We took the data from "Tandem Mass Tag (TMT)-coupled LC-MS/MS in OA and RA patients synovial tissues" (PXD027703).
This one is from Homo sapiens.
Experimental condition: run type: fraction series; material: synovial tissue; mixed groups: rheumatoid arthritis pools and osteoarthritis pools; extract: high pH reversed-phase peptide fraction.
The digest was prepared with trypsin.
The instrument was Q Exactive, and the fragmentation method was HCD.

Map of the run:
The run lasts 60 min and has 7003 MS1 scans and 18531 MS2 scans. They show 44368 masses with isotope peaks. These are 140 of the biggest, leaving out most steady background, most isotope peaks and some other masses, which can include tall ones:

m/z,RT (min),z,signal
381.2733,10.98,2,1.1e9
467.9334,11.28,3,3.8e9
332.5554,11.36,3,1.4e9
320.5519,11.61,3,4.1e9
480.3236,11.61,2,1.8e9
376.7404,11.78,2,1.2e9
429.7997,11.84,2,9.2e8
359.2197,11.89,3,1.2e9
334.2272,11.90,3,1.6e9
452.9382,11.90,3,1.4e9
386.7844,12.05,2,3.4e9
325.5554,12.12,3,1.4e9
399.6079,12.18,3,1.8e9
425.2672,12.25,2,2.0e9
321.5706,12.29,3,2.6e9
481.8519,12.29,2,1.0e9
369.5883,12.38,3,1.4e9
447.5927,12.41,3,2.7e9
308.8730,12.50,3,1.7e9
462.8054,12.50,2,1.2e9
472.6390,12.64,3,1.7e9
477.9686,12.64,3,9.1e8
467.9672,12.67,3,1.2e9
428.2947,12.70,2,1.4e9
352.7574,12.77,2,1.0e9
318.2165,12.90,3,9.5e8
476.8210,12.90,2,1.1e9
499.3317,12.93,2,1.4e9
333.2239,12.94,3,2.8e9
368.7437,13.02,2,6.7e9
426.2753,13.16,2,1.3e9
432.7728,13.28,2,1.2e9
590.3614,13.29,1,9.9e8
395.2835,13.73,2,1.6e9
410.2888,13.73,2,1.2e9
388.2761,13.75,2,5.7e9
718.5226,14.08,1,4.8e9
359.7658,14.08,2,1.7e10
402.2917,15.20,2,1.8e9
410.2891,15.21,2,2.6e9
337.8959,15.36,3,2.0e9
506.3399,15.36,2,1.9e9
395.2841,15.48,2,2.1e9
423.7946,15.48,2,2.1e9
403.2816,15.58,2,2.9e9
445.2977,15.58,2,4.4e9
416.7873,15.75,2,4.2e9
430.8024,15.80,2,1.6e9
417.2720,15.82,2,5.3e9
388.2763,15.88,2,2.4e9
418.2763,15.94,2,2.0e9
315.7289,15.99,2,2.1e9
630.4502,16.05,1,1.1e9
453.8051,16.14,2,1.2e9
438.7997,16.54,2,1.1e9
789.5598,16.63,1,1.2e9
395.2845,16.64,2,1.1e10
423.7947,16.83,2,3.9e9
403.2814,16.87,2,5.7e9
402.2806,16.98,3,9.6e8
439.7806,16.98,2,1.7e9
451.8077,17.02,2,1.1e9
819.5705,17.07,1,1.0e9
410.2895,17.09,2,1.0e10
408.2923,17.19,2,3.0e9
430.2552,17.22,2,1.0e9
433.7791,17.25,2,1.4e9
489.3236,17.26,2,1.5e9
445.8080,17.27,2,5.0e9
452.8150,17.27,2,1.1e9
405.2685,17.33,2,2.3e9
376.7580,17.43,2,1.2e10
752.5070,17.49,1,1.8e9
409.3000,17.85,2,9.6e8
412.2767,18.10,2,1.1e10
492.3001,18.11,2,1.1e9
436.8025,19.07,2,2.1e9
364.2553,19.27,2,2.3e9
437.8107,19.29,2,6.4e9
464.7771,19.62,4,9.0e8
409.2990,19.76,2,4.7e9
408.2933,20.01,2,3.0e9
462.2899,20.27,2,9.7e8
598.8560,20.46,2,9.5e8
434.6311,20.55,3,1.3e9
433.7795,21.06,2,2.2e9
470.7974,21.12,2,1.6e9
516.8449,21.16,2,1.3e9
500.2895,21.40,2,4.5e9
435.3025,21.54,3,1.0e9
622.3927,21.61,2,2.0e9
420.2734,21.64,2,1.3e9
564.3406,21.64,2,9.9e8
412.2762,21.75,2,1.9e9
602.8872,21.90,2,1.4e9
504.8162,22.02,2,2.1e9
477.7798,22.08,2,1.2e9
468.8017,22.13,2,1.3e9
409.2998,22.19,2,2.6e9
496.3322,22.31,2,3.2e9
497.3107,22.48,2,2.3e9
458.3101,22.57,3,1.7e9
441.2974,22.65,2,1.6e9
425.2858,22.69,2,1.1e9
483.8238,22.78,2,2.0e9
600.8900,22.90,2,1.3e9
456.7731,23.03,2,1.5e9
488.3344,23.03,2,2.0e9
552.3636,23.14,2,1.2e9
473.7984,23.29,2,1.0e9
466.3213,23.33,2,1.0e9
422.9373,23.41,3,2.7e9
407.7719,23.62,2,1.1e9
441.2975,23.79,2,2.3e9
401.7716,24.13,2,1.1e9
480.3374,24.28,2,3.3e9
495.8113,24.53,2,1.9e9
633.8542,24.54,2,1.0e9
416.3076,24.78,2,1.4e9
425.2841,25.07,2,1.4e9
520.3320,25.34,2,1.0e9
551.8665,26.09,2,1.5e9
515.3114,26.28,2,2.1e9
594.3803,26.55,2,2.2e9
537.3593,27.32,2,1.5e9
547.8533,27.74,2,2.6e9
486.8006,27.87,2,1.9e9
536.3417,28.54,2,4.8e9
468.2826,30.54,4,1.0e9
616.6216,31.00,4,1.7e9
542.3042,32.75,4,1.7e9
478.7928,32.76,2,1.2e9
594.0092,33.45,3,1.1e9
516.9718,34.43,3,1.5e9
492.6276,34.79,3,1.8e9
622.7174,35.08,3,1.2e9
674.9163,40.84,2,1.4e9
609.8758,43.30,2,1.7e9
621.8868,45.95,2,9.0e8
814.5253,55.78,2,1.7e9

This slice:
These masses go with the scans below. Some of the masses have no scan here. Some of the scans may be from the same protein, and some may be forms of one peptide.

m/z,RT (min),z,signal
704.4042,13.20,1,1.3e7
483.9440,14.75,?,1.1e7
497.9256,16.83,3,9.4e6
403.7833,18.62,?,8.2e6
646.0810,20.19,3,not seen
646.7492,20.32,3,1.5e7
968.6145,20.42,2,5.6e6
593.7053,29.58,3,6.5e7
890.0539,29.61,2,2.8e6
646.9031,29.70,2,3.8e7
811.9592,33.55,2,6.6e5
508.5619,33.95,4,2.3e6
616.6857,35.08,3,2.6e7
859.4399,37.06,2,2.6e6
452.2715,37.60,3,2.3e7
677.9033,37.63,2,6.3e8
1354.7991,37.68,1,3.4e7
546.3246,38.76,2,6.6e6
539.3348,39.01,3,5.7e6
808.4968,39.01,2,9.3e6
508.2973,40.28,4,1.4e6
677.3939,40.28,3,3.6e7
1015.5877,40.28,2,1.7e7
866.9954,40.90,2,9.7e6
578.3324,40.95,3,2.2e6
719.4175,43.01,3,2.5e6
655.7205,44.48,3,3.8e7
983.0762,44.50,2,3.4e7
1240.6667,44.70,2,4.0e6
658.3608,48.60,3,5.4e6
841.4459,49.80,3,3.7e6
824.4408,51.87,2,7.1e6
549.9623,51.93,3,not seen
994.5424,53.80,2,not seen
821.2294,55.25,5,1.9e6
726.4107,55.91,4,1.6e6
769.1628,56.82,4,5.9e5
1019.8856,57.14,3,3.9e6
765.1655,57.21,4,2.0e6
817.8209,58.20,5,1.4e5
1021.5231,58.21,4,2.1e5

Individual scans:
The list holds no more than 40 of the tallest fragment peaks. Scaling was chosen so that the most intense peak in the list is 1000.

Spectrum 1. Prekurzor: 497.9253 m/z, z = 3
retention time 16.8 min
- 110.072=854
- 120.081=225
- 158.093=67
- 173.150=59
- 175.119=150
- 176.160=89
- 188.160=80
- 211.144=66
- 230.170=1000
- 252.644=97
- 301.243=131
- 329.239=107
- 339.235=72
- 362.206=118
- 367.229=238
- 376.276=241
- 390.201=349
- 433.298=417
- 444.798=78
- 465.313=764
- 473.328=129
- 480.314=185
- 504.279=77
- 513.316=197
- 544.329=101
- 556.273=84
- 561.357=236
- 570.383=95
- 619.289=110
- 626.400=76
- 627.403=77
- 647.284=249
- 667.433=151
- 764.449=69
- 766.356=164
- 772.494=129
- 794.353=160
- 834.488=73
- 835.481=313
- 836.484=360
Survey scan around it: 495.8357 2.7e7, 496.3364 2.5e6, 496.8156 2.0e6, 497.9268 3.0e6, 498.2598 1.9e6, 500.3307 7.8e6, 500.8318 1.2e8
ID: [TMT6plex]-C[Carbamidomethyl]PC[Carbamidomethyl]FHQGK[TMT6plex]
ID confidence: confident
Protein: von Willebrand factor (VWF, P04275)
Peak annotations:
- 110.07: imm(H)
- 120.08: imm(F)
- 230.17: intact tag
- 362.21: a1
- 376.28: y1
- 390.20: b1
- 433.30: y2
- 544.33: y3-NH3
- 561.36: y3
- 619.29: a3
- 647.28: b3
- 766.36: a4
- 794.35: b4

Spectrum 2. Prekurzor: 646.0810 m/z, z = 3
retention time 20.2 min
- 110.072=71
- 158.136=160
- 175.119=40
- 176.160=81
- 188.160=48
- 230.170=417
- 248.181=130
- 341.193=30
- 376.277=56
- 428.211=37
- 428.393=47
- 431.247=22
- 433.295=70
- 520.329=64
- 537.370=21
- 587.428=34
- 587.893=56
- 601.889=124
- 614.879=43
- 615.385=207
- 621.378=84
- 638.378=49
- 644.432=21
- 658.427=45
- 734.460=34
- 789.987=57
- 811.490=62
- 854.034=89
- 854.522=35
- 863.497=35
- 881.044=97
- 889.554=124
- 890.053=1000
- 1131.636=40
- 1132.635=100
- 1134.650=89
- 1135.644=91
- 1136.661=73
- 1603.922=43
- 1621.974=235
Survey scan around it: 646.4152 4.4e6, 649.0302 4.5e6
ID: [TMT6plex]-K[TMT6plex]K[TMT6plex]EEITSGK[TMT6plex]
ID confidence: fairly confident
Protein: Myosin-2 (MYH2, Q9UKX2)
Peak annotations:
- 230.17: intact tag
- 376.28: y1
- 433.30: y2
- 520.33: y3
- 537.37: b3++
- 587.43: b1
- 601.89: b4++
- 621.38: y4
- 658.43: b5++
- 734.46: y5
- 863.50: y6

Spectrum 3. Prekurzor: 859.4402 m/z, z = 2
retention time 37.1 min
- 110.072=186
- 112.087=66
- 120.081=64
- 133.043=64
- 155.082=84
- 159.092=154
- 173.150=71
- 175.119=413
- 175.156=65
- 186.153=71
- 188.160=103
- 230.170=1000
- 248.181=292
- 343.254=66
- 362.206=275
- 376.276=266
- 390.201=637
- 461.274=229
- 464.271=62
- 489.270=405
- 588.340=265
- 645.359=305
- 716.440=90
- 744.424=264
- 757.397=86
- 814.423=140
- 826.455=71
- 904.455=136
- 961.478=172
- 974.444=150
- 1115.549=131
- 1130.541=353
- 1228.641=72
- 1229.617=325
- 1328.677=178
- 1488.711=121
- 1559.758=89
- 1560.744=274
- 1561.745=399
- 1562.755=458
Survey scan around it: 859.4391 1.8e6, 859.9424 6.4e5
ID: [TMT6plex]-C[Carbamidomethyl]VVGVC[Carbamidomethyl]GPGLWER
ID confidence: confident
Protein: Extracellular superoxide dismutase [Cu-Zn] (SOD3, P08294)
Peak annotations:
- 112.09: imm(R-NH3)
- 133.04: imm(C(cam))
- 155.08: internal-GP
- 159.09: imm(W)
- 175.12: y1
- 230.17: intact tag
- 362.21: a1
- 390.20: b1
- 461.27: a2
- 489.27: b2
- 588.34: b3
- 645.36: b4
- 744.42: b5
- 757.40: y6
- 814.42: y7
- 904.46: b6
- 961.48: b7
- 974.44: y8
- 1115.55: b9
- 1130.54: y10
- 1228.64: b10
- 1229.62: y11
- 1328.68: y12

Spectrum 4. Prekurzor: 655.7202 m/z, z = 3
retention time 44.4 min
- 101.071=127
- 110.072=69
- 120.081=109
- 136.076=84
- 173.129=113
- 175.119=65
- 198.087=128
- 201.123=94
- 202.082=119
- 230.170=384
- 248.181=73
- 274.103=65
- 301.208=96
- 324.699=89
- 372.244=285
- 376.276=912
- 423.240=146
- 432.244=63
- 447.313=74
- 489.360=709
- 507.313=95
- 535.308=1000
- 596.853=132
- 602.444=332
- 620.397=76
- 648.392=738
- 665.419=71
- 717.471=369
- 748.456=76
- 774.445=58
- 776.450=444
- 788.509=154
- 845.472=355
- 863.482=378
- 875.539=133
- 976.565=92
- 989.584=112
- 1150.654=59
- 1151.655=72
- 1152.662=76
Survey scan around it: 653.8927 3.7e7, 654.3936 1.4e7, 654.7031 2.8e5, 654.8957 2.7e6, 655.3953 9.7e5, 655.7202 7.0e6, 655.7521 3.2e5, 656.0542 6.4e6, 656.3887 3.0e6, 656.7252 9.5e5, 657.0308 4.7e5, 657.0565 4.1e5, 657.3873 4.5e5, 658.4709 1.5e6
ID: [TMT6plex]-AAYLQSLNSADLLK[TMT6plex]
ID confidence: confident
Protein: Myosin-2 (MYH2, Q9UKX2) (or a close relative)
Peak annotations:
- 101.07: imm(Q)
- 136.08: imm(Y)
- 173.13: internal-SL-CO
- 201.12: internal-SL
- 202.08: internal-NS
- 230.17: intact tag
- 274.10: internal-SAD
- 301.21: b1
- 372.24: b2
- 376.28: y1
- 489.36: y2
- 507.31: a3
- 535.31: b3
- 602.44: y3
- 620.40: a4
- 648.39: b4
- 717.47: y4
- 748.46: a5
- 776.45: b5
- 788.51: y5
- 845.47: b6-H2O
- 863.48: b6
- 875.54: y6
- 976.57: b7
- 989.58: y7

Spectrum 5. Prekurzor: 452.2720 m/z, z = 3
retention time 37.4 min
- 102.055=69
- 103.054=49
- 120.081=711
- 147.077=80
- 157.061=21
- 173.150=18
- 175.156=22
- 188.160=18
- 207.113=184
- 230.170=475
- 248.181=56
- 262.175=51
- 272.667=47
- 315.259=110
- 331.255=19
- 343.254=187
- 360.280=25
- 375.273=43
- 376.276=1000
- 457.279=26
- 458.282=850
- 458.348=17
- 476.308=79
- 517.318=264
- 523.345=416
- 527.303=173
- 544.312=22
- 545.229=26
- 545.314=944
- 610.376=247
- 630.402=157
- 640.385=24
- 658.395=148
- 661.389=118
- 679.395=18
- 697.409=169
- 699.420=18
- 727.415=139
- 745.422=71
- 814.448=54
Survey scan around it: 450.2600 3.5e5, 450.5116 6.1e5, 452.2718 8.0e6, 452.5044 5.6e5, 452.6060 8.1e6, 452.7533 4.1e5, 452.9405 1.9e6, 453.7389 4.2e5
ID: [TMT6plex]-IDSLSSFK[TMT6plex]
ID confidence: confident
Protein: Collagen alpha-2(VI) chain (COL6A2, P12110)
Peak annotations:
- 120.08: imm(F)
- 230.17: intact tag
- 262.18: y2++
- 315.26: a1
- 343.25: b1
- 376.28: y1
- 458.28: b2
- 517.32: a3
- 523.35: y2
- 527.30: b3-H2O
- 545.31: b3
- 610.38: y3
- 630.40: a4
- 640.39: b4-H2O
- 658.40: b4
- 679.40: y4-H2O
- 697.41: y4
- 727.42: b5-H2O
- 745.42: b5
- 814.45: b6-H2O

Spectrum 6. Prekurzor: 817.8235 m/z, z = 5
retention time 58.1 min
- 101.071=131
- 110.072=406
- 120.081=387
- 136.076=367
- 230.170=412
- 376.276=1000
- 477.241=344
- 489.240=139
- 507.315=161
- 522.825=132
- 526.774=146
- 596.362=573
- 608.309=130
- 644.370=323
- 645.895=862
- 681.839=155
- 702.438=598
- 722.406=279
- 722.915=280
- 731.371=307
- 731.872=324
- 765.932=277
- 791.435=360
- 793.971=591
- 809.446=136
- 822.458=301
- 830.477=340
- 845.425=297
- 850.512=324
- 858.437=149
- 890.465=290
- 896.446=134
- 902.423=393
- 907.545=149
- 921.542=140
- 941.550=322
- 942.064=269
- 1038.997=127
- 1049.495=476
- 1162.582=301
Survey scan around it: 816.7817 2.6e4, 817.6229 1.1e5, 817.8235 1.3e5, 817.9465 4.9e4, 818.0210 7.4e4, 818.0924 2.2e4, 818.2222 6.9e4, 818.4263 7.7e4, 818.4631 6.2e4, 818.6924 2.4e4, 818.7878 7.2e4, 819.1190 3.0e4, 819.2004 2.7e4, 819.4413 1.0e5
ID: [TMT6plex]-TDC[Carbamidomethyl]PIHVYFVLDTSESVTMQSPTDILLFHMK[TMT6plex] selected as M+2
ID confidence: fairly confident
Protein: Collagen alpha-2(VI) chain (COL6A2, P12110)
Peak annotations:
- 101.07: imm(Q)
- 110.07: imm(H)
- 120.08: imm(F)
- 136.08: imm(Y)
- 230.17: intact tag
- 376.28: y1
- 477.24: b6++
- 507.32: y2
- 526.77: b7++
- 608.31: b8++
- 644.37: y3
- 681.84: b9++
- 722.41: y10++
- 731.37: b10++
- 731.87: b10++ 13C
- 765.93: y11++
- 791.44: y4
- 845.43: b12++

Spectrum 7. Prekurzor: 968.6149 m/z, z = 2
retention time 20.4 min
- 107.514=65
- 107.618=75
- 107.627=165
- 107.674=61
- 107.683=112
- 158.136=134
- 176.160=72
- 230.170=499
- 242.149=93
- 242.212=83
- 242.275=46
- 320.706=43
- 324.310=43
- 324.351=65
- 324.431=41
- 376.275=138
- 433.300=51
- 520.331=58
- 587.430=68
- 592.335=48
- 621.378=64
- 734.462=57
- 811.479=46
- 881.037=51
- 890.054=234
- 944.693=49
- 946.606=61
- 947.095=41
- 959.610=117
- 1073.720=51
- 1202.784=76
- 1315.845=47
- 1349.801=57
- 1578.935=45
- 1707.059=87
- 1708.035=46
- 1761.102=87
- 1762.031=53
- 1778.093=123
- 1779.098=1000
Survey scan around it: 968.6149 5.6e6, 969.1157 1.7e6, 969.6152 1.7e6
Same neutral mass as scan 2, at another charge and at about the same time. Recurring here: scan 2's b1, y1, y2, y3, y4 and y5.
ID: [TMT6plex]-K[TMT6plex]K[TMT6plex]EEITSGK[TMT6plex]
ID confidence: confident
Protein: Myosin-2 (MYH2, Q9UKX2)
Peak annotations:
- 230.17: intact tag
- 376.28: y1
- 433.30: y2
- 520.33: y3
- 587.43: b1
- 621.38: y4
- 734.46: y5
- 944.69: b2
- 959.61: p-H2O++
- 1073.72: b3
- 1202.78: b4
- 1315.85: b5
- 1349.80: y8

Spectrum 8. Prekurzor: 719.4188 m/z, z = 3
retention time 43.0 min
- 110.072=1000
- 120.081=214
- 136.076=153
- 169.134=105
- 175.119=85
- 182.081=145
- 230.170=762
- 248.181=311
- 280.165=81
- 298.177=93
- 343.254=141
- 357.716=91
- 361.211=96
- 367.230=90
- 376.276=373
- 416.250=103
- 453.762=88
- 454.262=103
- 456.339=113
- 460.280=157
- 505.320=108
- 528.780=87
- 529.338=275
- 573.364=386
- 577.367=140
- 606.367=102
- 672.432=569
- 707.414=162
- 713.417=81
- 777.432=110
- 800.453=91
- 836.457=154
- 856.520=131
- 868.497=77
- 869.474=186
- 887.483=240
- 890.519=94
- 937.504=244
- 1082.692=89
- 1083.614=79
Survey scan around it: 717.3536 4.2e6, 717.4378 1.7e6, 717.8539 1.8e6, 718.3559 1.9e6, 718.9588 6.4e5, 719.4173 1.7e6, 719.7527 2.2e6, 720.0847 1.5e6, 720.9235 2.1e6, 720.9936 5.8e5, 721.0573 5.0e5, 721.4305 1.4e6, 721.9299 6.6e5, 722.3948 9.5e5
ID: no peptide assigned

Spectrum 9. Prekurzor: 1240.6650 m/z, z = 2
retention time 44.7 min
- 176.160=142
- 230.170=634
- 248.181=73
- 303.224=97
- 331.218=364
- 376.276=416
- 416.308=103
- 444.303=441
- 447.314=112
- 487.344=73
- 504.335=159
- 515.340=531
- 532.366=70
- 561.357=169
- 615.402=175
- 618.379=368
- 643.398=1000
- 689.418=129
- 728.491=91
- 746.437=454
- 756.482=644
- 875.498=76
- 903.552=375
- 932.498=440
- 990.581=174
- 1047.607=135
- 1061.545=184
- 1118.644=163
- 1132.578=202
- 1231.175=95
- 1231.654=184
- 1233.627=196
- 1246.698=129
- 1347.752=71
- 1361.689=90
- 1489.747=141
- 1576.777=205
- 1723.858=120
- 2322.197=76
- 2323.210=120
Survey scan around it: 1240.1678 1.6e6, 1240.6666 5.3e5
ID: [TMT6plex]-TLAQLFSGAQTAEGEGAGGGAK[TMT6plex] selected as M+1
ID confidence: confident
Protein: Myosin-2 (MYH2, Q9UKX2)
Peak annotations:
- 230.17: intact tag
- 303.22: a1
- 331.22: b1
- 376.28: y1
- 416.31: a2
- 444.30: b2
- 447.31: y2
- 487.34: a3
- 504.34: y3
- 515.34: b3
- 561.36: y4
- 615.40: a4
- 618.38: y5
- 643.40: b4
- 689.42: y6
- 728.49: a5
- 746.44: y7
- 756.48: b5
- 903.55: b6
- 932.50: y9
- 990.58: b7
- 1047.61: b8
- 1061.55: y10
- 1118.64: b9
- 1132.58: y11
- 1231.65: p-NH3++
- 1233.63: y12
- 1246.70: b10
- 1347.75: b11
- 1361.69: y13
- 1489.75: y15
- 1576.78: y16
- 1723.86: y17

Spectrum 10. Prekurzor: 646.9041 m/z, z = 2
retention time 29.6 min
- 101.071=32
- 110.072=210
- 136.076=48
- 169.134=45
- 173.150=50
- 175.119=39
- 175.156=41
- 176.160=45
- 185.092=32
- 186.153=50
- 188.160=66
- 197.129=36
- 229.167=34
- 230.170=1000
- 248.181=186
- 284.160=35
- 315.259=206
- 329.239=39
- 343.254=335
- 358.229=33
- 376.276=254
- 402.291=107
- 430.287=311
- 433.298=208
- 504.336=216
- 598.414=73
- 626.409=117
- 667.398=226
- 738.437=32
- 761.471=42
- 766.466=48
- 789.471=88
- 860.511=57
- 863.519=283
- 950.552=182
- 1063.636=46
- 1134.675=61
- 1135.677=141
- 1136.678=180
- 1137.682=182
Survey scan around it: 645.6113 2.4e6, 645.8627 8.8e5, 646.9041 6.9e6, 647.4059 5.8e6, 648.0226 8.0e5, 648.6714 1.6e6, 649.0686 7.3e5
ID: [TMT6plex]-LSPVYAGK[TMT6plex]
ID confidence: confident
Protein: von Willebrand factor (VWF, P04275)
Peak annotations:
- 136.08: imm(Y)
- 169.13: internal-PV-CO
- 185.09: internal-SP
- 197.13: internal-PV
- 230.17: intact tag
- 284.16: internal-SPV
- 315.26: a1
- 343.25: b1
- 376.28: y1
- 402.29: a2
- 430.29: b2
- 433.30: y2
- 504.34: y3
- 598.41: a4
- 626.41: b4
- 667.40: y4
- 761.47: a5
- 766.47: y5
- 789.47: b5
- 860.51: b6
- 863.52: y6
- 950.55: y7

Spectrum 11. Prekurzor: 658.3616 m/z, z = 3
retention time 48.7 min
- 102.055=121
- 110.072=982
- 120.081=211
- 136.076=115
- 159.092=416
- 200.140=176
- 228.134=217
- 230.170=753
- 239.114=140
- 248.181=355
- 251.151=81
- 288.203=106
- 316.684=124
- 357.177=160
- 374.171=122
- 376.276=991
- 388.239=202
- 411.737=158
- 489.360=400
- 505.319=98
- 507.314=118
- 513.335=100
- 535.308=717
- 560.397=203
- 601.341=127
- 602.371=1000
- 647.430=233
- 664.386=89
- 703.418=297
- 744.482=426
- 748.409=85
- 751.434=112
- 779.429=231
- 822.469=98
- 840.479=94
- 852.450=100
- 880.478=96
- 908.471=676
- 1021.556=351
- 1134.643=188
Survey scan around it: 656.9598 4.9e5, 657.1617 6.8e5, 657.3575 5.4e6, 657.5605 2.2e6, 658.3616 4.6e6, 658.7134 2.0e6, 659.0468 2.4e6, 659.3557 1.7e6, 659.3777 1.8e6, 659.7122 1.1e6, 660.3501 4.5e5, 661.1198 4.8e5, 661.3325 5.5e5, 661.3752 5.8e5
ID: NLEWIAGGTWTPSALK[TMT6plex]
ID confidence: fairly confident
Protein: Collagen alpha-2(VI) chain (COL6A2, P12110)
Peak annotations:
- 102.06: imm(E)
- 159.09: imm(W)
- 200.14: a2
- 228.13: b2
- 230.17: intact tag
- 357.18: b3
- 376.28: y1
- 489.36: y2
- 560.40: y3
- 647.43: y4
- 744.48: y5

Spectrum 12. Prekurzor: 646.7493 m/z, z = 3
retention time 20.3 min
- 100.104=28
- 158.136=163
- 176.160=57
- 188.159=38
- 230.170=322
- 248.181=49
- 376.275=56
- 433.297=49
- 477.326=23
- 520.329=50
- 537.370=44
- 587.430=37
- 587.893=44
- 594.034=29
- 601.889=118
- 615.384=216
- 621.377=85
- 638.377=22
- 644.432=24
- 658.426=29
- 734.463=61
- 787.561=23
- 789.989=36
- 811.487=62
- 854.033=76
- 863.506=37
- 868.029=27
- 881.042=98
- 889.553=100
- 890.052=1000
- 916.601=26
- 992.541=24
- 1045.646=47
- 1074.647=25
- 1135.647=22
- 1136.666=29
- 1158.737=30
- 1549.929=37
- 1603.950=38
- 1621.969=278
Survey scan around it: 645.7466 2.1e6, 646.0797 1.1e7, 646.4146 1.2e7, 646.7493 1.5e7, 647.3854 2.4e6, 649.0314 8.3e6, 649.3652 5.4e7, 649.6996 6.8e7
ID: [TMT6plex]-K[TMT6plex]K[TMT6plex]EEITSGK[TMT6plex] selected as M+2
ID confidence: confident
Protein: Myosin-2 (MYH2, Q9UKX2)
Peak annotations:
- 230.17: intact tag
- 376.28: y1
- 433.30: y2
- 520.33: y3
- 537.37: b3++
- 587.43: b1
- 601.89: b4++
- 621.38: y4
- 658.43: b5++
- 734.46: y5
- 863.51: y6
- 992.54: y7

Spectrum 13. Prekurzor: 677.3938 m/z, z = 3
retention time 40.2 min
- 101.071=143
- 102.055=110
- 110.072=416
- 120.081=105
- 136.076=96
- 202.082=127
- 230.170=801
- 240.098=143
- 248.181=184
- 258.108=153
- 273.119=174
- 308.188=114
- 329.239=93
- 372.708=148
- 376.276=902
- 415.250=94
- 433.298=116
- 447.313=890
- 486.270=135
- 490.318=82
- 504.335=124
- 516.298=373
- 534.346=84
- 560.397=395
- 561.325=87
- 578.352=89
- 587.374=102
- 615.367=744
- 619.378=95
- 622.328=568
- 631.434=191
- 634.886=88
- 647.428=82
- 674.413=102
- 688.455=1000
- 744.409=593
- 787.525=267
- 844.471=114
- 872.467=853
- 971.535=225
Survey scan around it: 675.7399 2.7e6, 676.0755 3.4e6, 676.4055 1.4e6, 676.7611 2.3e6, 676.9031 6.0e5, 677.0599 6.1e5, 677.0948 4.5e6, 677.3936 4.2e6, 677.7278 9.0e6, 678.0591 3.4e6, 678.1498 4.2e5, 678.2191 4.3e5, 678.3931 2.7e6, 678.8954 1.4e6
ID: [TMT6plex]-GQTVEQVSNAVGALAK[TMT6plex]
ID confidence: confident
Protein: Myosin-2 (MYH2, Q9UKX2)
Peak annotations:
- 101.07: imm(Q)
- 102.06: imm(E)
- 202.08: internal-SN
- 230.17: intact tag
- 240.10: internal-EQ-H2O
- 258.11: internal-EQ
- 273.12: internal-SNA
- 376.28: y1
- 415.25: b2
- 447.31: y2
- 516.30: b3
- 560.40: y3
- 587.37: a4
- 615.37: b4
- 631.43: y4
- 634.89: y11-H2O++
- 688.46: y5
- 744.41: b5
- 787.53: y6
- 844.47: a6
- 872.47: b6
- 971.54: b7

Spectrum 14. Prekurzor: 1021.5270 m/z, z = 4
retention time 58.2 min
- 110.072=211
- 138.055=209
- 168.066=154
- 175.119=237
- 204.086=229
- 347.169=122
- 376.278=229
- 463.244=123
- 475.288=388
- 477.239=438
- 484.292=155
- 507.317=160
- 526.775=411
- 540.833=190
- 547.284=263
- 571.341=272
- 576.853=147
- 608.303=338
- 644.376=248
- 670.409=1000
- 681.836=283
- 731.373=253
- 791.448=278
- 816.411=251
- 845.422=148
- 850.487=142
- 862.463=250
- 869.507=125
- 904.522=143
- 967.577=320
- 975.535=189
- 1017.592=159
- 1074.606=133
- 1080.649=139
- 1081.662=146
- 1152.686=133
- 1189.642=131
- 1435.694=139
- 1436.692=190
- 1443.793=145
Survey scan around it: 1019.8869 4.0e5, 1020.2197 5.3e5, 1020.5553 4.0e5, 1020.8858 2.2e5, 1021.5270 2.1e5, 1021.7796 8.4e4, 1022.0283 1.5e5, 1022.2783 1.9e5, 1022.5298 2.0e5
ID: [TMT6plex]-TDC[Carbamidomethyl]PIHVYFVLDTSESVTMQSPTDILLFHMK[TMT6plex]
ID confidence: fairly confident
Protein: Collagen alpha-2(VI) chain (COL6A2, P12110)
Peak annotations:
- 110.07: imm(H)
- 376.28: y1
- 477.24: b6++
- 507.32: y2
- 526.78: b7++
- 608.30: b8++
- 644.38: y3
- 681.84: b9++
- 731.37: b10++
- 791.45: y4
- 816.41: b5
- 845.42: b12++
- 904.52: y5
- 1017.59: y6

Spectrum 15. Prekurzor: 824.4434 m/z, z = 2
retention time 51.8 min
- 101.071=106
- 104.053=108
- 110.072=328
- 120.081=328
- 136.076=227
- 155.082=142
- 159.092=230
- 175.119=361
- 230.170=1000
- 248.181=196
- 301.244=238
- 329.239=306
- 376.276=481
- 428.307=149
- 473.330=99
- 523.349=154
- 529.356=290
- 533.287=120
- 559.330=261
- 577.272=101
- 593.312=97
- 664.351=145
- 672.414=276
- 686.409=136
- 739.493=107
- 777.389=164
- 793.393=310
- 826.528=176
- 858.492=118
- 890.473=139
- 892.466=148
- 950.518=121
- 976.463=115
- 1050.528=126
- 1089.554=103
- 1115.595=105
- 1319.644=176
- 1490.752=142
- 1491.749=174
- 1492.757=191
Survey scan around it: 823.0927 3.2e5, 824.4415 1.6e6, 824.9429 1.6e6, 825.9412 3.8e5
ID: [TMT6plex]-VTEIWQEVMQR
ID confidence: confident
Protein: Extracellular superoxide dismutase [Cu-Zn] (SOD3, P08294)
Peak annotations:
- 101.07: imm(Q)
- 104.05: imm(M)
- 159.09: imm(W)
- 175.12: y1
- 230.17: intact tag
- 301.24: a1
- 329.24: b1
- 533.29: y4
- 559.33: b3
- 672.41: b4
- 858.49: b5
- 976.46: y7
- 1089.55: y8
- 1115.60: b7
- 1319.64: y10

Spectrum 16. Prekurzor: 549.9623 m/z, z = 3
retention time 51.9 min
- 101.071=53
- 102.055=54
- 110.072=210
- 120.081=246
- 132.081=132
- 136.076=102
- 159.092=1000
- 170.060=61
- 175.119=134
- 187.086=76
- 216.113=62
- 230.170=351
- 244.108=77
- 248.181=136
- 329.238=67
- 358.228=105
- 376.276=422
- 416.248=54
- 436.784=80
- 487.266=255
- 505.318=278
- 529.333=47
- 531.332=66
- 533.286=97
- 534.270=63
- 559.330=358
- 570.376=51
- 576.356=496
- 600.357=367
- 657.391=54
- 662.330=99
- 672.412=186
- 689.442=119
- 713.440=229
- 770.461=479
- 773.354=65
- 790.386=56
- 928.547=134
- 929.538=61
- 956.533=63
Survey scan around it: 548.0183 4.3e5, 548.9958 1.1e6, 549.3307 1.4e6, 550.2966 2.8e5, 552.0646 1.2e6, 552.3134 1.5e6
The same neutral mass as scan 15, in a different charge state and at about the same time. Shared peaks include scan 15's b1, b3, b4, y1 and y4.
ID: [TMT6plex]-VTEIWQEVMQR
ID confidence: confident
Protein: Extracellular superoxide dismutase [Cu-Zn] (SOD3, P08294)
Peak annotations:
- 101.07: imm(Q)
- 102.06: imm(E)
- 159.09: imm(W)
- 175.12: y1
- 230.17: intact tag
- 329.24: b1
- 531.33: a3
- 533.29: y4
- 559.33: b3
- 662.33: y5
- 672.41: b4
- 773.35: y6-NH3
- 790.39: y6
Another precursor seems to contribute: [TMT6plex]-QELLGWLAEK[TMT6plex], charge 3, m/z 549.00; its peaks: y1 376.28, y2 505.32, y3 576.36, b3 600.36, y4 689.44, b4 713.44, b5 770.46, b6 956.53

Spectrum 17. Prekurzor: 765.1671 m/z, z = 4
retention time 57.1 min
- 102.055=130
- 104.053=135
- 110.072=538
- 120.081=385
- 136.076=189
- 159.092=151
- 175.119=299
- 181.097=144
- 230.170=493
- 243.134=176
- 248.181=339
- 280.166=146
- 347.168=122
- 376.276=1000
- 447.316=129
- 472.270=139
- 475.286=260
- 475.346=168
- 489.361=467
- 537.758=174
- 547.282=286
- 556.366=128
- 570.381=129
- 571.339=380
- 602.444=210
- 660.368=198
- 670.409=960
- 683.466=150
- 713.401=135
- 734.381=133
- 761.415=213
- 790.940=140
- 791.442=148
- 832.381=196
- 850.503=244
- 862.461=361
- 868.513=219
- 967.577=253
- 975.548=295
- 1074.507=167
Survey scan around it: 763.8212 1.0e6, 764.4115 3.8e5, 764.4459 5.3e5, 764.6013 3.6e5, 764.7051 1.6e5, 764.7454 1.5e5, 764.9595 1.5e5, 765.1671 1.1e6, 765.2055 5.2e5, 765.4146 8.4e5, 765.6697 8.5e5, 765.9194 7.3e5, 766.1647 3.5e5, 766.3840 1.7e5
ID: [TMT6plex]-QNVVPTVLALGSDVDMDVLTTLSLGDR
ID confidence: fairly confident
Protein: Collagen alpha-2(VI) chain (COL6A2, P12110)
Peak annotations:
- 104.05: imm(M)
- 175.12: y1
- 230.17: intact tag
- 347.17: y3
- 472.27: b2
- 547.28: y5
- 571.34: b3
- 660.37: y6
- 670.41: b4
- 761.42: y7
- 850.50: b6-H2O
- 862.46: y8
- 868.51: b6
- 967.58: b7
- 975.55: y9

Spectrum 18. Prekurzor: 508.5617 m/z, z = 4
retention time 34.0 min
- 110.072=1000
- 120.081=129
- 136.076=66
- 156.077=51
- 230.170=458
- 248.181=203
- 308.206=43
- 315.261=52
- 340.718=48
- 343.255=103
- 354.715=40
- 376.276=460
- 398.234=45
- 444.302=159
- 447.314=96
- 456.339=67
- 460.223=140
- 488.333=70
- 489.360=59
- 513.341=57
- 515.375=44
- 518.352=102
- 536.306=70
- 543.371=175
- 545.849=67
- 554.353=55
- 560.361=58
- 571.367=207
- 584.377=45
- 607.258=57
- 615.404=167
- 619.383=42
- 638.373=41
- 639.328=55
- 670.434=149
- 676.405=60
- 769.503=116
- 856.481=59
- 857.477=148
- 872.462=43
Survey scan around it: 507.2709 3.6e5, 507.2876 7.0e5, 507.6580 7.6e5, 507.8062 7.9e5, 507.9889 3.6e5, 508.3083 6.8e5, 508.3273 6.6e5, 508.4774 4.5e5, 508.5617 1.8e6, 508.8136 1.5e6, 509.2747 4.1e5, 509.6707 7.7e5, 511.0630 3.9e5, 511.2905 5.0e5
ID: [TMT6plex]-LTVHNFDELK[TMT6plex]K[TMT6plex]
ID confidence: confident
Protein: Collagen alpha-6(VI) chain (COL6A6, A6NMZ7)
Peak annotations:
- 110.07: imm(H)
- 120.08: imm(F)
- 230.17: intact tag
- 315.26: a1
- 340.72: b4++
- 343.26: b1
- 376.28: y1
- 444.30: b2
- 488.33: y4++
- 515.38: a3
- 543.37: b3
- 545.85: y5++
- 619.38: y6++
- 676.41: y7++

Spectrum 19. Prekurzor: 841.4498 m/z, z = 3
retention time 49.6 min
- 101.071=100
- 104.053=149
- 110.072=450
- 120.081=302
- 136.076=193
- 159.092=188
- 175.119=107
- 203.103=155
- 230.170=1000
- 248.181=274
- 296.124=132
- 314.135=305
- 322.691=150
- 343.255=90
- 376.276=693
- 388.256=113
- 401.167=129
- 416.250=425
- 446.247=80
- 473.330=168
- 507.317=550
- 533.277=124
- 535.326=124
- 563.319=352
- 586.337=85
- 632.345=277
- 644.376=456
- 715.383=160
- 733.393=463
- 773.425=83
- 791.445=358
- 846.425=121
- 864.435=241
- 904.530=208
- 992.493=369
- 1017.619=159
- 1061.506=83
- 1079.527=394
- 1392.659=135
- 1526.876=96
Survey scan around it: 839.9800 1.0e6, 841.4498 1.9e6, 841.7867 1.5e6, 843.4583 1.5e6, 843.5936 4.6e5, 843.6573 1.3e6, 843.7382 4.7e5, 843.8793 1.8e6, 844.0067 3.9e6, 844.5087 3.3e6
Compared with scan 14, the neutral mass is about 1560.75 Da lighter. Shared peaks include that scan's y1, y2, y3, y4 and y5.
ID: [TMT6plex]-SESVTMQSPTDILLFHMK[TMT6plex]
ID confidence: confident
Protein: Collagen alpha-2(VI) chain (COL6A2, P12110)
Peak annotations:
- 101.07: imm(Q)
- 104.05: imm(M)
- 110.07: imm(H)
- 120.08: imm(F)
- 230.17: intact tag
- 296.12: internal-PTD-H2O
- 314.14: internal-PTD
- 322.69: y3++
- 376.28: y1
- 401.17: internal-SPTD
- 446.25: b2
- 507.32: y2
- 533.28: b3
- 632.35: b4
- 644.38: y3
- 715.38: b5-H2O
- 733.39: b5
- 791.45: y4
- 846.43: b6-H2O
- 864.44: b6
- 904.53: y5
- 992.49: b7
- 1017.62: y6
- 1061.51: b8-H2O
- 1079.53: b8
- 1392.66: b11

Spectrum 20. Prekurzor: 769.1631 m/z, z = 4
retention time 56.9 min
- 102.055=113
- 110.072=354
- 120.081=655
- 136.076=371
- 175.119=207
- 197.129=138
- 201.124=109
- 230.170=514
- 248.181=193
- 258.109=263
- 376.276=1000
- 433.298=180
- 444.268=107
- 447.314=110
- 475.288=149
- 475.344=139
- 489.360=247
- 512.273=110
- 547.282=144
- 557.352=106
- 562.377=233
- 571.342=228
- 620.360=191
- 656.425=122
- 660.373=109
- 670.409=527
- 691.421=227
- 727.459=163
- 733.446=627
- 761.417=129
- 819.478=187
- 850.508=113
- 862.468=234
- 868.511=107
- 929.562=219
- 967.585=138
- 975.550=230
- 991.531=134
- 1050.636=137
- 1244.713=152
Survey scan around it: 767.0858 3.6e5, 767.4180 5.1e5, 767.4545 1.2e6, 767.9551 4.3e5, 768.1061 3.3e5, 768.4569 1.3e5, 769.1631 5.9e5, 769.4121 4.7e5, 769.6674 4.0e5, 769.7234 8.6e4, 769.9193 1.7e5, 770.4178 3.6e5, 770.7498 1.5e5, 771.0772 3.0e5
Relative to scan 17, the neutral mass is about 15.98 Da heavier. Shared peaks include scan 17's b6, b7, y1, y5, y6, y7, y8 and y9.
ID: [TMT6plex]-QNVVPTVLALGSDVDM[Oxidation]DVLTTLSLGDR
ID confidence: fairly confident
Protein: Collagen alpha-2(VI) chain (COL6A2, P12110)
Peak annotations:
- 175.12: y1
- 230.17: intact tag
- 547.28: y5
- 571.34: b3
- 660.37: y6
- 670.41: b4
- 761.42: y7
- 850.51: b6-H2O
- 862.47: y8
- 868.51: b6
- 967.59: b7
- 975.55: y9

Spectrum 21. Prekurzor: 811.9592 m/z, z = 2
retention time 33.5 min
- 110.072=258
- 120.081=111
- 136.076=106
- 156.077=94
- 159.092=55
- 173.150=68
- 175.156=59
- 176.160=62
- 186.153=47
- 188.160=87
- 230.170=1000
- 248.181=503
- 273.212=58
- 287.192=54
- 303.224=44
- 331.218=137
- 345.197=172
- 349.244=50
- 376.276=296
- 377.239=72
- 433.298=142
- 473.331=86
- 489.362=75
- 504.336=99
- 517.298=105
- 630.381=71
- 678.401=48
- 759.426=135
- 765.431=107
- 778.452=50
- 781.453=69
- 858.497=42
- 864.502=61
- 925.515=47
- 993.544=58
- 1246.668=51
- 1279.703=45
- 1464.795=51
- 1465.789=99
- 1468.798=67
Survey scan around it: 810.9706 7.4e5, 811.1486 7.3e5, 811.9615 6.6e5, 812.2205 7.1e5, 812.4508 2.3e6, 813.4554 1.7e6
ID: [TMT6plex]-TWIEVSGSSAK[TMT6plex]
ID confidence: confident
Protein: Protein transport protein Sec61 subunit alpha isoform 1 (SEC61A1, P61619) (or a close relative)
Peak annotations:
- 159.09: imm(W)
- 230.17: intact tag
- 303.22: a1
- 331.22: b1
- 376.28: y1
- 517.30: b2
- 630.38: b3
- 678.40: y5
- 759.43: b4
- 765.43: y6
- 858.50: b5
- 864.50: y7
- 993.54: y8

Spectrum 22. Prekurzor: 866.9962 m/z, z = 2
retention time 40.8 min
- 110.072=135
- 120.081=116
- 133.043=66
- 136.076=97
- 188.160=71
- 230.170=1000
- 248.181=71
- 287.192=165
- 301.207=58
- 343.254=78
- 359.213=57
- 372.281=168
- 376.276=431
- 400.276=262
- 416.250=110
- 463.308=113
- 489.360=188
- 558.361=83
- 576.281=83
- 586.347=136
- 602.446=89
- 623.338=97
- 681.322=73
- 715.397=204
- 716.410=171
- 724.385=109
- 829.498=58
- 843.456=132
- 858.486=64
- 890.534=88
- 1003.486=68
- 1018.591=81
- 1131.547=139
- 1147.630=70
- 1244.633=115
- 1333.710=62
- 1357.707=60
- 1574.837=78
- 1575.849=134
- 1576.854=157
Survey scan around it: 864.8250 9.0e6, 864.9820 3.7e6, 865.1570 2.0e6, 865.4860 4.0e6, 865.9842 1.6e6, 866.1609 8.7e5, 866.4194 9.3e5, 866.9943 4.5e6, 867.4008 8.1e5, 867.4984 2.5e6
ID: [TMT6plex]-GLWEQC[Carbamidomethyl]QLLK[TMT6plex]
ID confidence: confident
Protein: von Willebrand factor (VWF, P04275)
Peak annotations:
- 133.04: imm(C(cam))
- 230.17: intact tag
- 287.19: b1
- 372.28: a2
- 376.28: y1
- 400.28: b2
- 489.36: y2
- 558.36: a3
- 602.45: y3
- 715.40: b4
- 843.46: b5
- 858.49: p-NH3++
- 890.53: y5
- 1003.49: b6
- 1018.59: y6
- 1131.55: b7
- 1147.63: y7
- 1244.63: b8
- 1333.71: y8
- 1357.71: b9

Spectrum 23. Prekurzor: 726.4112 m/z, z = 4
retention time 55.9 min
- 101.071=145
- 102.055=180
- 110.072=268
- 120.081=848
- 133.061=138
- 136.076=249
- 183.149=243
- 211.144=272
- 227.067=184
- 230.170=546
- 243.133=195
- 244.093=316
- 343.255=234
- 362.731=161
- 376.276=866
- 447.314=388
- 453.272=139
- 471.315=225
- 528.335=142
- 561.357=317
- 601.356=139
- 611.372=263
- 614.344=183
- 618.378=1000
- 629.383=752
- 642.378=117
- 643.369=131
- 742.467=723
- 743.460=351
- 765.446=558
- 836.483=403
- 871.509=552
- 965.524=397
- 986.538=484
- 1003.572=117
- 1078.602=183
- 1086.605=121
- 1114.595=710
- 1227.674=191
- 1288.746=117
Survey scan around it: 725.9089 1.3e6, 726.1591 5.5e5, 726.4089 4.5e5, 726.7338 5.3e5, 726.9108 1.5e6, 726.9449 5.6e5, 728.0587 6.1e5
ID: [TMT6plex]-IQGTLEDQIISANPLLEAFGNAK[TMT6plex] selected as M+2
ID confidence: fairly confident
Protein: Myosin-2 (MYH2, Q9UKX2)
Peak annotations:
- 101.07: imm(Q)
- 102.06: imm(E)
- 120.08: imm(F)
- 183.15: internal-PL-CO
- 211.14: internal-PL
- 230.17: intact tag
- 243.13: internal-LE
- 244.09: internal-DQ
- 343.26: b1
- 376.28: y1
- 447.31: y2
- 453.27: internal-PLLE
- 471.32: b2
- 528.34: b3
- 561.36: y3
- 601.36: y4-NH3
- 611.37: b4-H2O
- 618.38: y4
- 629.38: b4
- 742.47: b5
- 765.45: y5
- 836.48: y6
- 871.51: b6
- 965.52: y7
- 986.54: b7
- 1078.60: y8
- 1086.61: a8
- 1114.60: b8
- 1227.67: b9
- 1288.75: y10

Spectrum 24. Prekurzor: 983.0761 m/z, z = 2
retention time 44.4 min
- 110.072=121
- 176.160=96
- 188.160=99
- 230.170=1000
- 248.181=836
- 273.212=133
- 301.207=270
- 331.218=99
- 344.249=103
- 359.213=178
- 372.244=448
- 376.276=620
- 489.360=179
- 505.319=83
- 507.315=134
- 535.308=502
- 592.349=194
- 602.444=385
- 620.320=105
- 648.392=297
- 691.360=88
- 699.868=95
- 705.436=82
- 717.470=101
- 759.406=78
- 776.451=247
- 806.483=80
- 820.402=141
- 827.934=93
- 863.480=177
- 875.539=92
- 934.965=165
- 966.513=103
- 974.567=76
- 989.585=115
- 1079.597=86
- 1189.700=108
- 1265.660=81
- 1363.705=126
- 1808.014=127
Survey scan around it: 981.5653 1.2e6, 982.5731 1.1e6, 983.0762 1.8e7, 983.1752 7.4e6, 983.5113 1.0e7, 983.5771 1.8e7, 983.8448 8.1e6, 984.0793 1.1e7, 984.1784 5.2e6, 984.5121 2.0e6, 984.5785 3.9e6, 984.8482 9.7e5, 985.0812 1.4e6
The same neutral mass as scan 4, in a different charge state and at about the same time. Shared peaks include scan 4's b5, b6, y1, y2, y3, y4, y6 and y7.
ID: [TMT6plex]-AAYLQSLNSADLLK[TMT6plex]
ID confidence: confident
Protein: Myosin-2 (MYH2, Q9UKX2) (or a close relative)
Peak annotations:
- 230.17: intact tag
- 273.21: a1
- 301.21: b1
- 344.25: a2
- 372.24: b2
- 376.28: y1
- 489.36: y2
- 507.32: a3
- 535.31: b3
- 602.44: y3
- 648.39: b4
- 717.47: y4
- 776.45: b5
- 863.48: b6
- 875.54: y6
- 974.57: p-NH3++
- 989.59: y7
- 1189.70: y9
- 1363.71: b11

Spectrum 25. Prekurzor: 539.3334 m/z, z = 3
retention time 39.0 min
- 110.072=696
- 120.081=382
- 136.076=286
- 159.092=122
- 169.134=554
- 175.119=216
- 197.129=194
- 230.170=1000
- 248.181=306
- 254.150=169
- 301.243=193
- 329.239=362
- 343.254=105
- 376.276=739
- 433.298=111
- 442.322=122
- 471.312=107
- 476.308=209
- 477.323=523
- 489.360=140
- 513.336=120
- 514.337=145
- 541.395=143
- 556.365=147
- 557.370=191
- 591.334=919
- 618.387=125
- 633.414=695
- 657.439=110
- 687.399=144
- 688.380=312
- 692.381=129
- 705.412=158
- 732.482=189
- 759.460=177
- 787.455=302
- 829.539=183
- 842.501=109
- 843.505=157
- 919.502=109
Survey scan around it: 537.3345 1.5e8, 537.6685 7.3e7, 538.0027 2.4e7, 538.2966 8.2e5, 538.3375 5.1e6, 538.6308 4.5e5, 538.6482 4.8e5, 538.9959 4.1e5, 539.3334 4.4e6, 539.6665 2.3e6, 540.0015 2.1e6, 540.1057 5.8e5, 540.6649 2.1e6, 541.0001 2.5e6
ID: [TMT6plex]-VFDPVPVGVTK[TMT6plex]
ID confidence: confident
Protein: ATP-dependent RNA helicase A (DHX9, Q08211)
Peak annotations:
- 120.08: imm(F)
- 169.13: internal-PV-CO
- 197.13: internal-PV
- 230.17: intact tag
- 254.15: internal-PVG
- 301.24: a1
- 329.24: b1
- 376.28: y1
- 476.31: b2
- 477.32: y2
- 513.34: y8++
- 591.33: b3
- 633.41: y4
- 732.48: y5
- 759.46: a5
- 787.46: b5
- 829.54: y6

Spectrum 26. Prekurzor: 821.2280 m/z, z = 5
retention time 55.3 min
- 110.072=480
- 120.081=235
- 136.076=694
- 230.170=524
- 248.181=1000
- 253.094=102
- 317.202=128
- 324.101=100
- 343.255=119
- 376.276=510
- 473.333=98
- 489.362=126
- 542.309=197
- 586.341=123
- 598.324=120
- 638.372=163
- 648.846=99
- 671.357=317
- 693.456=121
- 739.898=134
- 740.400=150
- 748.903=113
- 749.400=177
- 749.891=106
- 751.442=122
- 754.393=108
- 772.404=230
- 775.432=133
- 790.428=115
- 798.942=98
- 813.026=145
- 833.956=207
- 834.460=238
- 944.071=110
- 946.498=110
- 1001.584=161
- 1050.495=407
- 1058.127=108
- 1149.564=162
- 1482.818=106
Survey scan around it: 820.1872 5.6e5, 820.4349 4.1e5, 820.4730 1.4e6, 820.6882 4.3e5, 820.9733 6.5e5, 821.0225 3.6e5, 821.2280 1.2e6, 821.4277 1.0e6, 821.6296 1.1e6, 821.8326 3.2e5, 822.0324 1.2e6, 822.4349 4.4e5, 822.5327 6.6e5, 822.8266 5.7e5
ID: [TMT6plex]-TDC[Carbamidomethyl]PIHVYFVLDTSESVTMQSPTDILLFHM[Oxidation]K[TMT6plex] selected as M+3
ID confidence: doubtful
Runners-up: [TMT6plex]-TK[TMT6plex]PTVVGVDTHM[Oxidation]ELDEVHC[Carbamidomethyl]C[Carbamidomethyl]PGRDSGGGFIK[TMT6plex] (doubtful); [TMT6plex]-TDC[Carbamidomethyl]PIHVYFVLDTSESVTM[Oxidation]QSPTDILLFHMK[TMT6plex] selected as M+3 (doubtful)
Protein: Collagen alpha-2(VI) chain (COL6A2, P12110), if the peptide is right
Peak annotations (first sequence):
- 110.07: imm(H)
- 120.08: imm(F)
- 136.08: imm(Y)
- 230.17: intact tag
- 376.28: y1
- 790.43: y4-NH3

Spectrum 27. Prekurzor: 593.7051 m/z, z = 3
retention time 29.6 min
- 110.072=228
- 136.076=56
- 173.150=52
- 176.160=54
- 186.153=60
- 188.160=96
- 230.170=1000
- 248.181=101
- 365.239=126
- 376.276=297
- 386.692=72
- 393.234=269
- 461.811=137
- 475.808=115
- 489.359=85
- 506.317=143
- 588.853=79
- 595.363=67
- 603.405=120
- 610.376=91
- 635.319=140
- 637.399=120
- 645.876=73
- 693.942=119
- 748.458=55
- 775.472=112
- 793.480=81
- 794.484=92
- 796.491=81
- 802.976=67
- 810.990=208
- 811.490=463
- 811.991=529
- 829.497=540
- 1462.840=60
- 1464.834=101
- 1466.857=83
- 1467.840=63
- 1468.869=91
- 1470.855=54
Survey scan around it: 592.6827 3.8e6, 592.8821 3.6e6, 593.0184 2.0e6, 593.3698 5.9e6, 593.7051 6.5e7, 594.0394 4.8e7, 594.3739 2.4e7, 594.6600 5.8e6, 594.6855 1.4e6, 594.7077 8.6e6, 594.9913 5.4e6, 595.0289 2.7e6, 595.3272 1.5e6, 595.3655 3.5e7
ID: [TMT6plex]-YISK[TMT6plex]PENLK[TMT6plex]
ID confidence: confident
Protein: Calcium-binding protein 39 (CAB39, Q9Y376) (or a close relative)
Peak annotations:
- 136.08: imm(Y)
- 230.17: intact tag
- 365.24: a1
- 376.28: y1
- 393.23: b1
- 475.81: b4++
- 489.36: y2
- 506.32: b2
- 588.85: b6++
- 603.41: y3
- 637.40: y7++
- 645.88: b7++
- 693.94: y8++
- 811.49: y5-H2O
- 829.50: y5

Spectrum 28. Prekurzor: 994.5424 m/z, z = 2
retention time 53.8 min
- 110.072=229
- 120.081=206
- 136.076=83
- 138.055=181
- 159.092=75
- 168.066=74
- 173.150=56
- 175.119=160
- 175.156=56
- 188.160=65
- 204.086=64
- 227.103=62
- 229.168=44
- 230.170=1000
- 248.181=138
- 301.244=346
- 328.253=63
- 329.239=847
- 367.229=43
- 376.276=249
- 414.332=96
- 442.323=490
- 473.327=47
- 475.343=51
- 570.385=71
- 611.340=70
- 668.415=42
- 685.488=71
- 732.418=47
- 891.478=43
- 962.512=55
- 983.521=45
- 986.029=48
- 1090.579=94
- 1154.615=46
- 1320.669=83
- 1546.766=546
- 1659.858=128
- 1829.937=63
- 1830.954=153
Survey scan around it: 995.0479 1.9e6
ID: [TMT6plex]-VIPETEQAGVLNWFR
ID confidence: confident
Protein: Molybdate-anion transporter (MFSD5, Q6N075)
Peak annotations:
- 120.08: imm(F)
- 159.09: imm(W)
- 175.12: y1
- 227.10: internal-PE
- 230.17: intact tag
- 301.24: a1
- 329.24: b1
- 414.33: a2
- 442.32: b2
- 668.42: b4
- 891.48: y7
- 962.51: y8
- 986.03: p-NH3++
- 1090.58: y9
- 1154.62: b9
- 1320.67: y11
- 1546.77: y13
- 1659.86: y14

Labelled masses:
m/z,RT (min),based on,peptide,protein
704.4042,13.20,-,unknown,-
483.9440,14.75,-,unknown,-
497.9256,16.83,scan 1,[TMT6plex]-C[Carbamidomethyl]PC[Carbamidomethyl]FHQGK[TMT6plex],VWF
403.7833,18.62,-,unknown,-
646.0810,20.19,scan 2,[TMT6plex]-K[TMT6plex]K[TMT6plex]EEITSGK[TMT6plex],MYH2
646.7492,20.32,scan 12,[TMT6plex]-K[TMT6plex]K[TMT6plex]EEITSGK[TMT6plex] selected as M+2,MYH2
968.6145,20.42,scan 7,[TMT6plex]-K[TMT6plex]K[TMT6plex]EEITSGK[TMT6plex],MYH2
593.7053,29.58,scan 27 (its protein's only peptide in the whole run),[TMT6plex]-YISK[TMT6plex]PENLK[TMT6plex],CAB39 (or a close relative) (rests on one peptide)
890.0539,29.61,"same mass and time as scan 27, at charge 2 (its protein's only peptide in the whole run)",[TMT6plex]-YISK[TMT6plex]PENLK[TMT6plex],CAB39 (or a close relative) (rests on one peptide)
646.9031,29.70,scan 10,[TMT6plex]-LSPVYAGK[TMT6plex],VWF
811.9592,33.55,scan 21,[TMT6plex]-TWIEVSGSSAK[TMT6plex],SEC61A1 (or a close relative)
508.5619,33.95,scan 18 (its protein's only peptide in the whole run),[TMT6plex]-LTVHNFDELK[TMT6plex]K[TMT6plex],COL6A6 (rests on one peptide)
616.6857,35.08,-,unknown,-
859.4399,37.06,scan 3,[TMT6plex]-C[Carbamidomethyl]VVGVC[Carbamidomethyl]GPGLWER,SOD3
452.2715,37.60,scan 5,[TMT6plex]-IDSLSSFK[TMT6plex],COL6A2
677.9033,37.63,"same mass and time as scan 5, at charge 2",[TMT6plex]-IDSLSSFK[TMT6plex],COL6A2
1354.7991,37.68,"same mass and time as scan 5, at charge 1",[TMT6plex]-IDSLSSFK[TMT6plex],COL6A2
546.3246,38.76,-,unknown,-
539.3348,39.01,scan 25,[TMT6plex]-VFDPVPVGVTK[TMT6plex],DHX9
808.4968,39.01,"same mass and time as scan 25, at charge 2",[TMT6plex]-VFDPVPVGVTK[TMT6plex],DHX9
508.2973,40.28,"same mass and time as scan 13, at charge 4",[TMT6plex]-GQTVEQVSNAVGALAK[TMT6plex],MYH2
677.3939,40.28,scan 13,[TMT6plex]-GQTVEQVSNAVGALAK[TMT6plex],MYH2
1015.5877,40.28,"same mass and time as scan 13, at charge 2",[TMT6plex]-GQTVEQVSNAVGALAK[TMT6plex],MYH2
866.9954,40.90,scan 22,[TMT6plex]-GLWEQC[Carbamidomethyl]QLLK[TMT6plex],VWF
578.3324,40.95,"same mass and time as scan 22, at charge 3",[TMT6plex]-GLWEQC[Carbamidomethyl]QLLK[TMT6plex],VWF
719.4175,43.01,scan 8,unknown,-
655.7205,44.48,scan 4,[TMT6plex]-AAYLQSLNSADLLK[TMT6plex],MYH2 (or a close relative)
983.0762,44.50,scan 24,[TMT6plex]-AAYLQSLNSADLLK[TMT6plex],MYH2 (or a close relative)
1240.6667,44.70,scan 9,[TMT6plex]-TLAQLFSGAQTAEGEGAGGGAK[TMT6plex] selected as M+1,MYH2
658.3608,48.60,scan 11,NLEWIAGGTWTPSALK[TMT6plex],COL6A2
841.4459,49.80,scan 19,[TMT6plex]-SESVTMQSPTDILLFHMK[TMT6plex],COL6A2
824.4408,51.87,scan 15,[TMT6plex]-VTEIWQEVMQR,SOD3
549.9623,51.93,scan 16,[TMT6plex]-VTEIWQEVMQR,SOD3
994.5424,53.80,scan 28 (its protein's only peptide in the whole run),[TMT6plex]-VIPETEQAGVLNWFR,MFSD5 (rests on one peptide)
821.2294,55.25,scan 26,[TMT6plex]-TDC[Carbamidomethyl]PIHVYFVLDTSESVTMQSPTDILLFHM[Oxidation]K[TMT6plex] selected as M+3 (only a guess),"COL6A2, if the peptide is right"
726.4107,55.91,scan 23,[TMT6plex]-IQGTLEDQIISANPLLEAFGNAK[TMT6plex] selected as M+2,MYH2
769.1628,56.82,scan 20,[TMT6plex]-QNVVPTVLALGSDVDM[Oxidation]DVLTTLSLGDR,COL6A2
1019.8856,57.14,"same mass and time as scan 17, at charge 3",[TMT6plex]-QNVVPTVLALGSDVDMDVLTTLSLGDR,COL6A2
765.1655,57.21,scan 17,[TMT6plex]-QNVVPTVLALGSDVDMDVLTTLSLGDR,COL6A2
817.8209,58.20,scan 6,[TMT6plex]-TDC[Carbamidomethyl]PIHVYFVLDTSESVTMQSPTDILLFHMK[TMT6plex] selected as M+2,COL6A2
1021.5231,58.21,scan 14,[TMT6plex]-TDC[Carbamidomethyl]PIHVYFVLDTSESVTMQSPTDILLFHMK[TMT6plex],COL6A2

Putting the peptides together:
- Scans 1, 10 and 22: 3 peptides of von Willebrand factor (VWF, P04275). These scans cover residues 220-229, 512-519 and 827-834 of its 2813 residues.
- Scans 2, 4, 7, 9, 12, 13, 23 and 24: 5 peptides of Myosin-2 (MYH2, Q9UKX2). These scans cover residues 206-237, 387-400, 417-432 and 619-640 of its 1941 residues. 1 of the peptides could also come from a close relative.
- Scans 3, 15 and 16: 2 peptides of Extracellular superoxide dismutase [Cu-Zn] (SOD3, P08294). These scans cover residues 42-52 and 208-220 of its 240 residues.
- Scans 5, 6, 11, 14, 17, 19 and 20: 5 peptides of Collagen alpha-2(VI) chain (COL6A2, P12110). These scans cover residues 41-71, 681-688, 693-708 and 967-993 of its 1019 residues. Scan 26 may belong here too.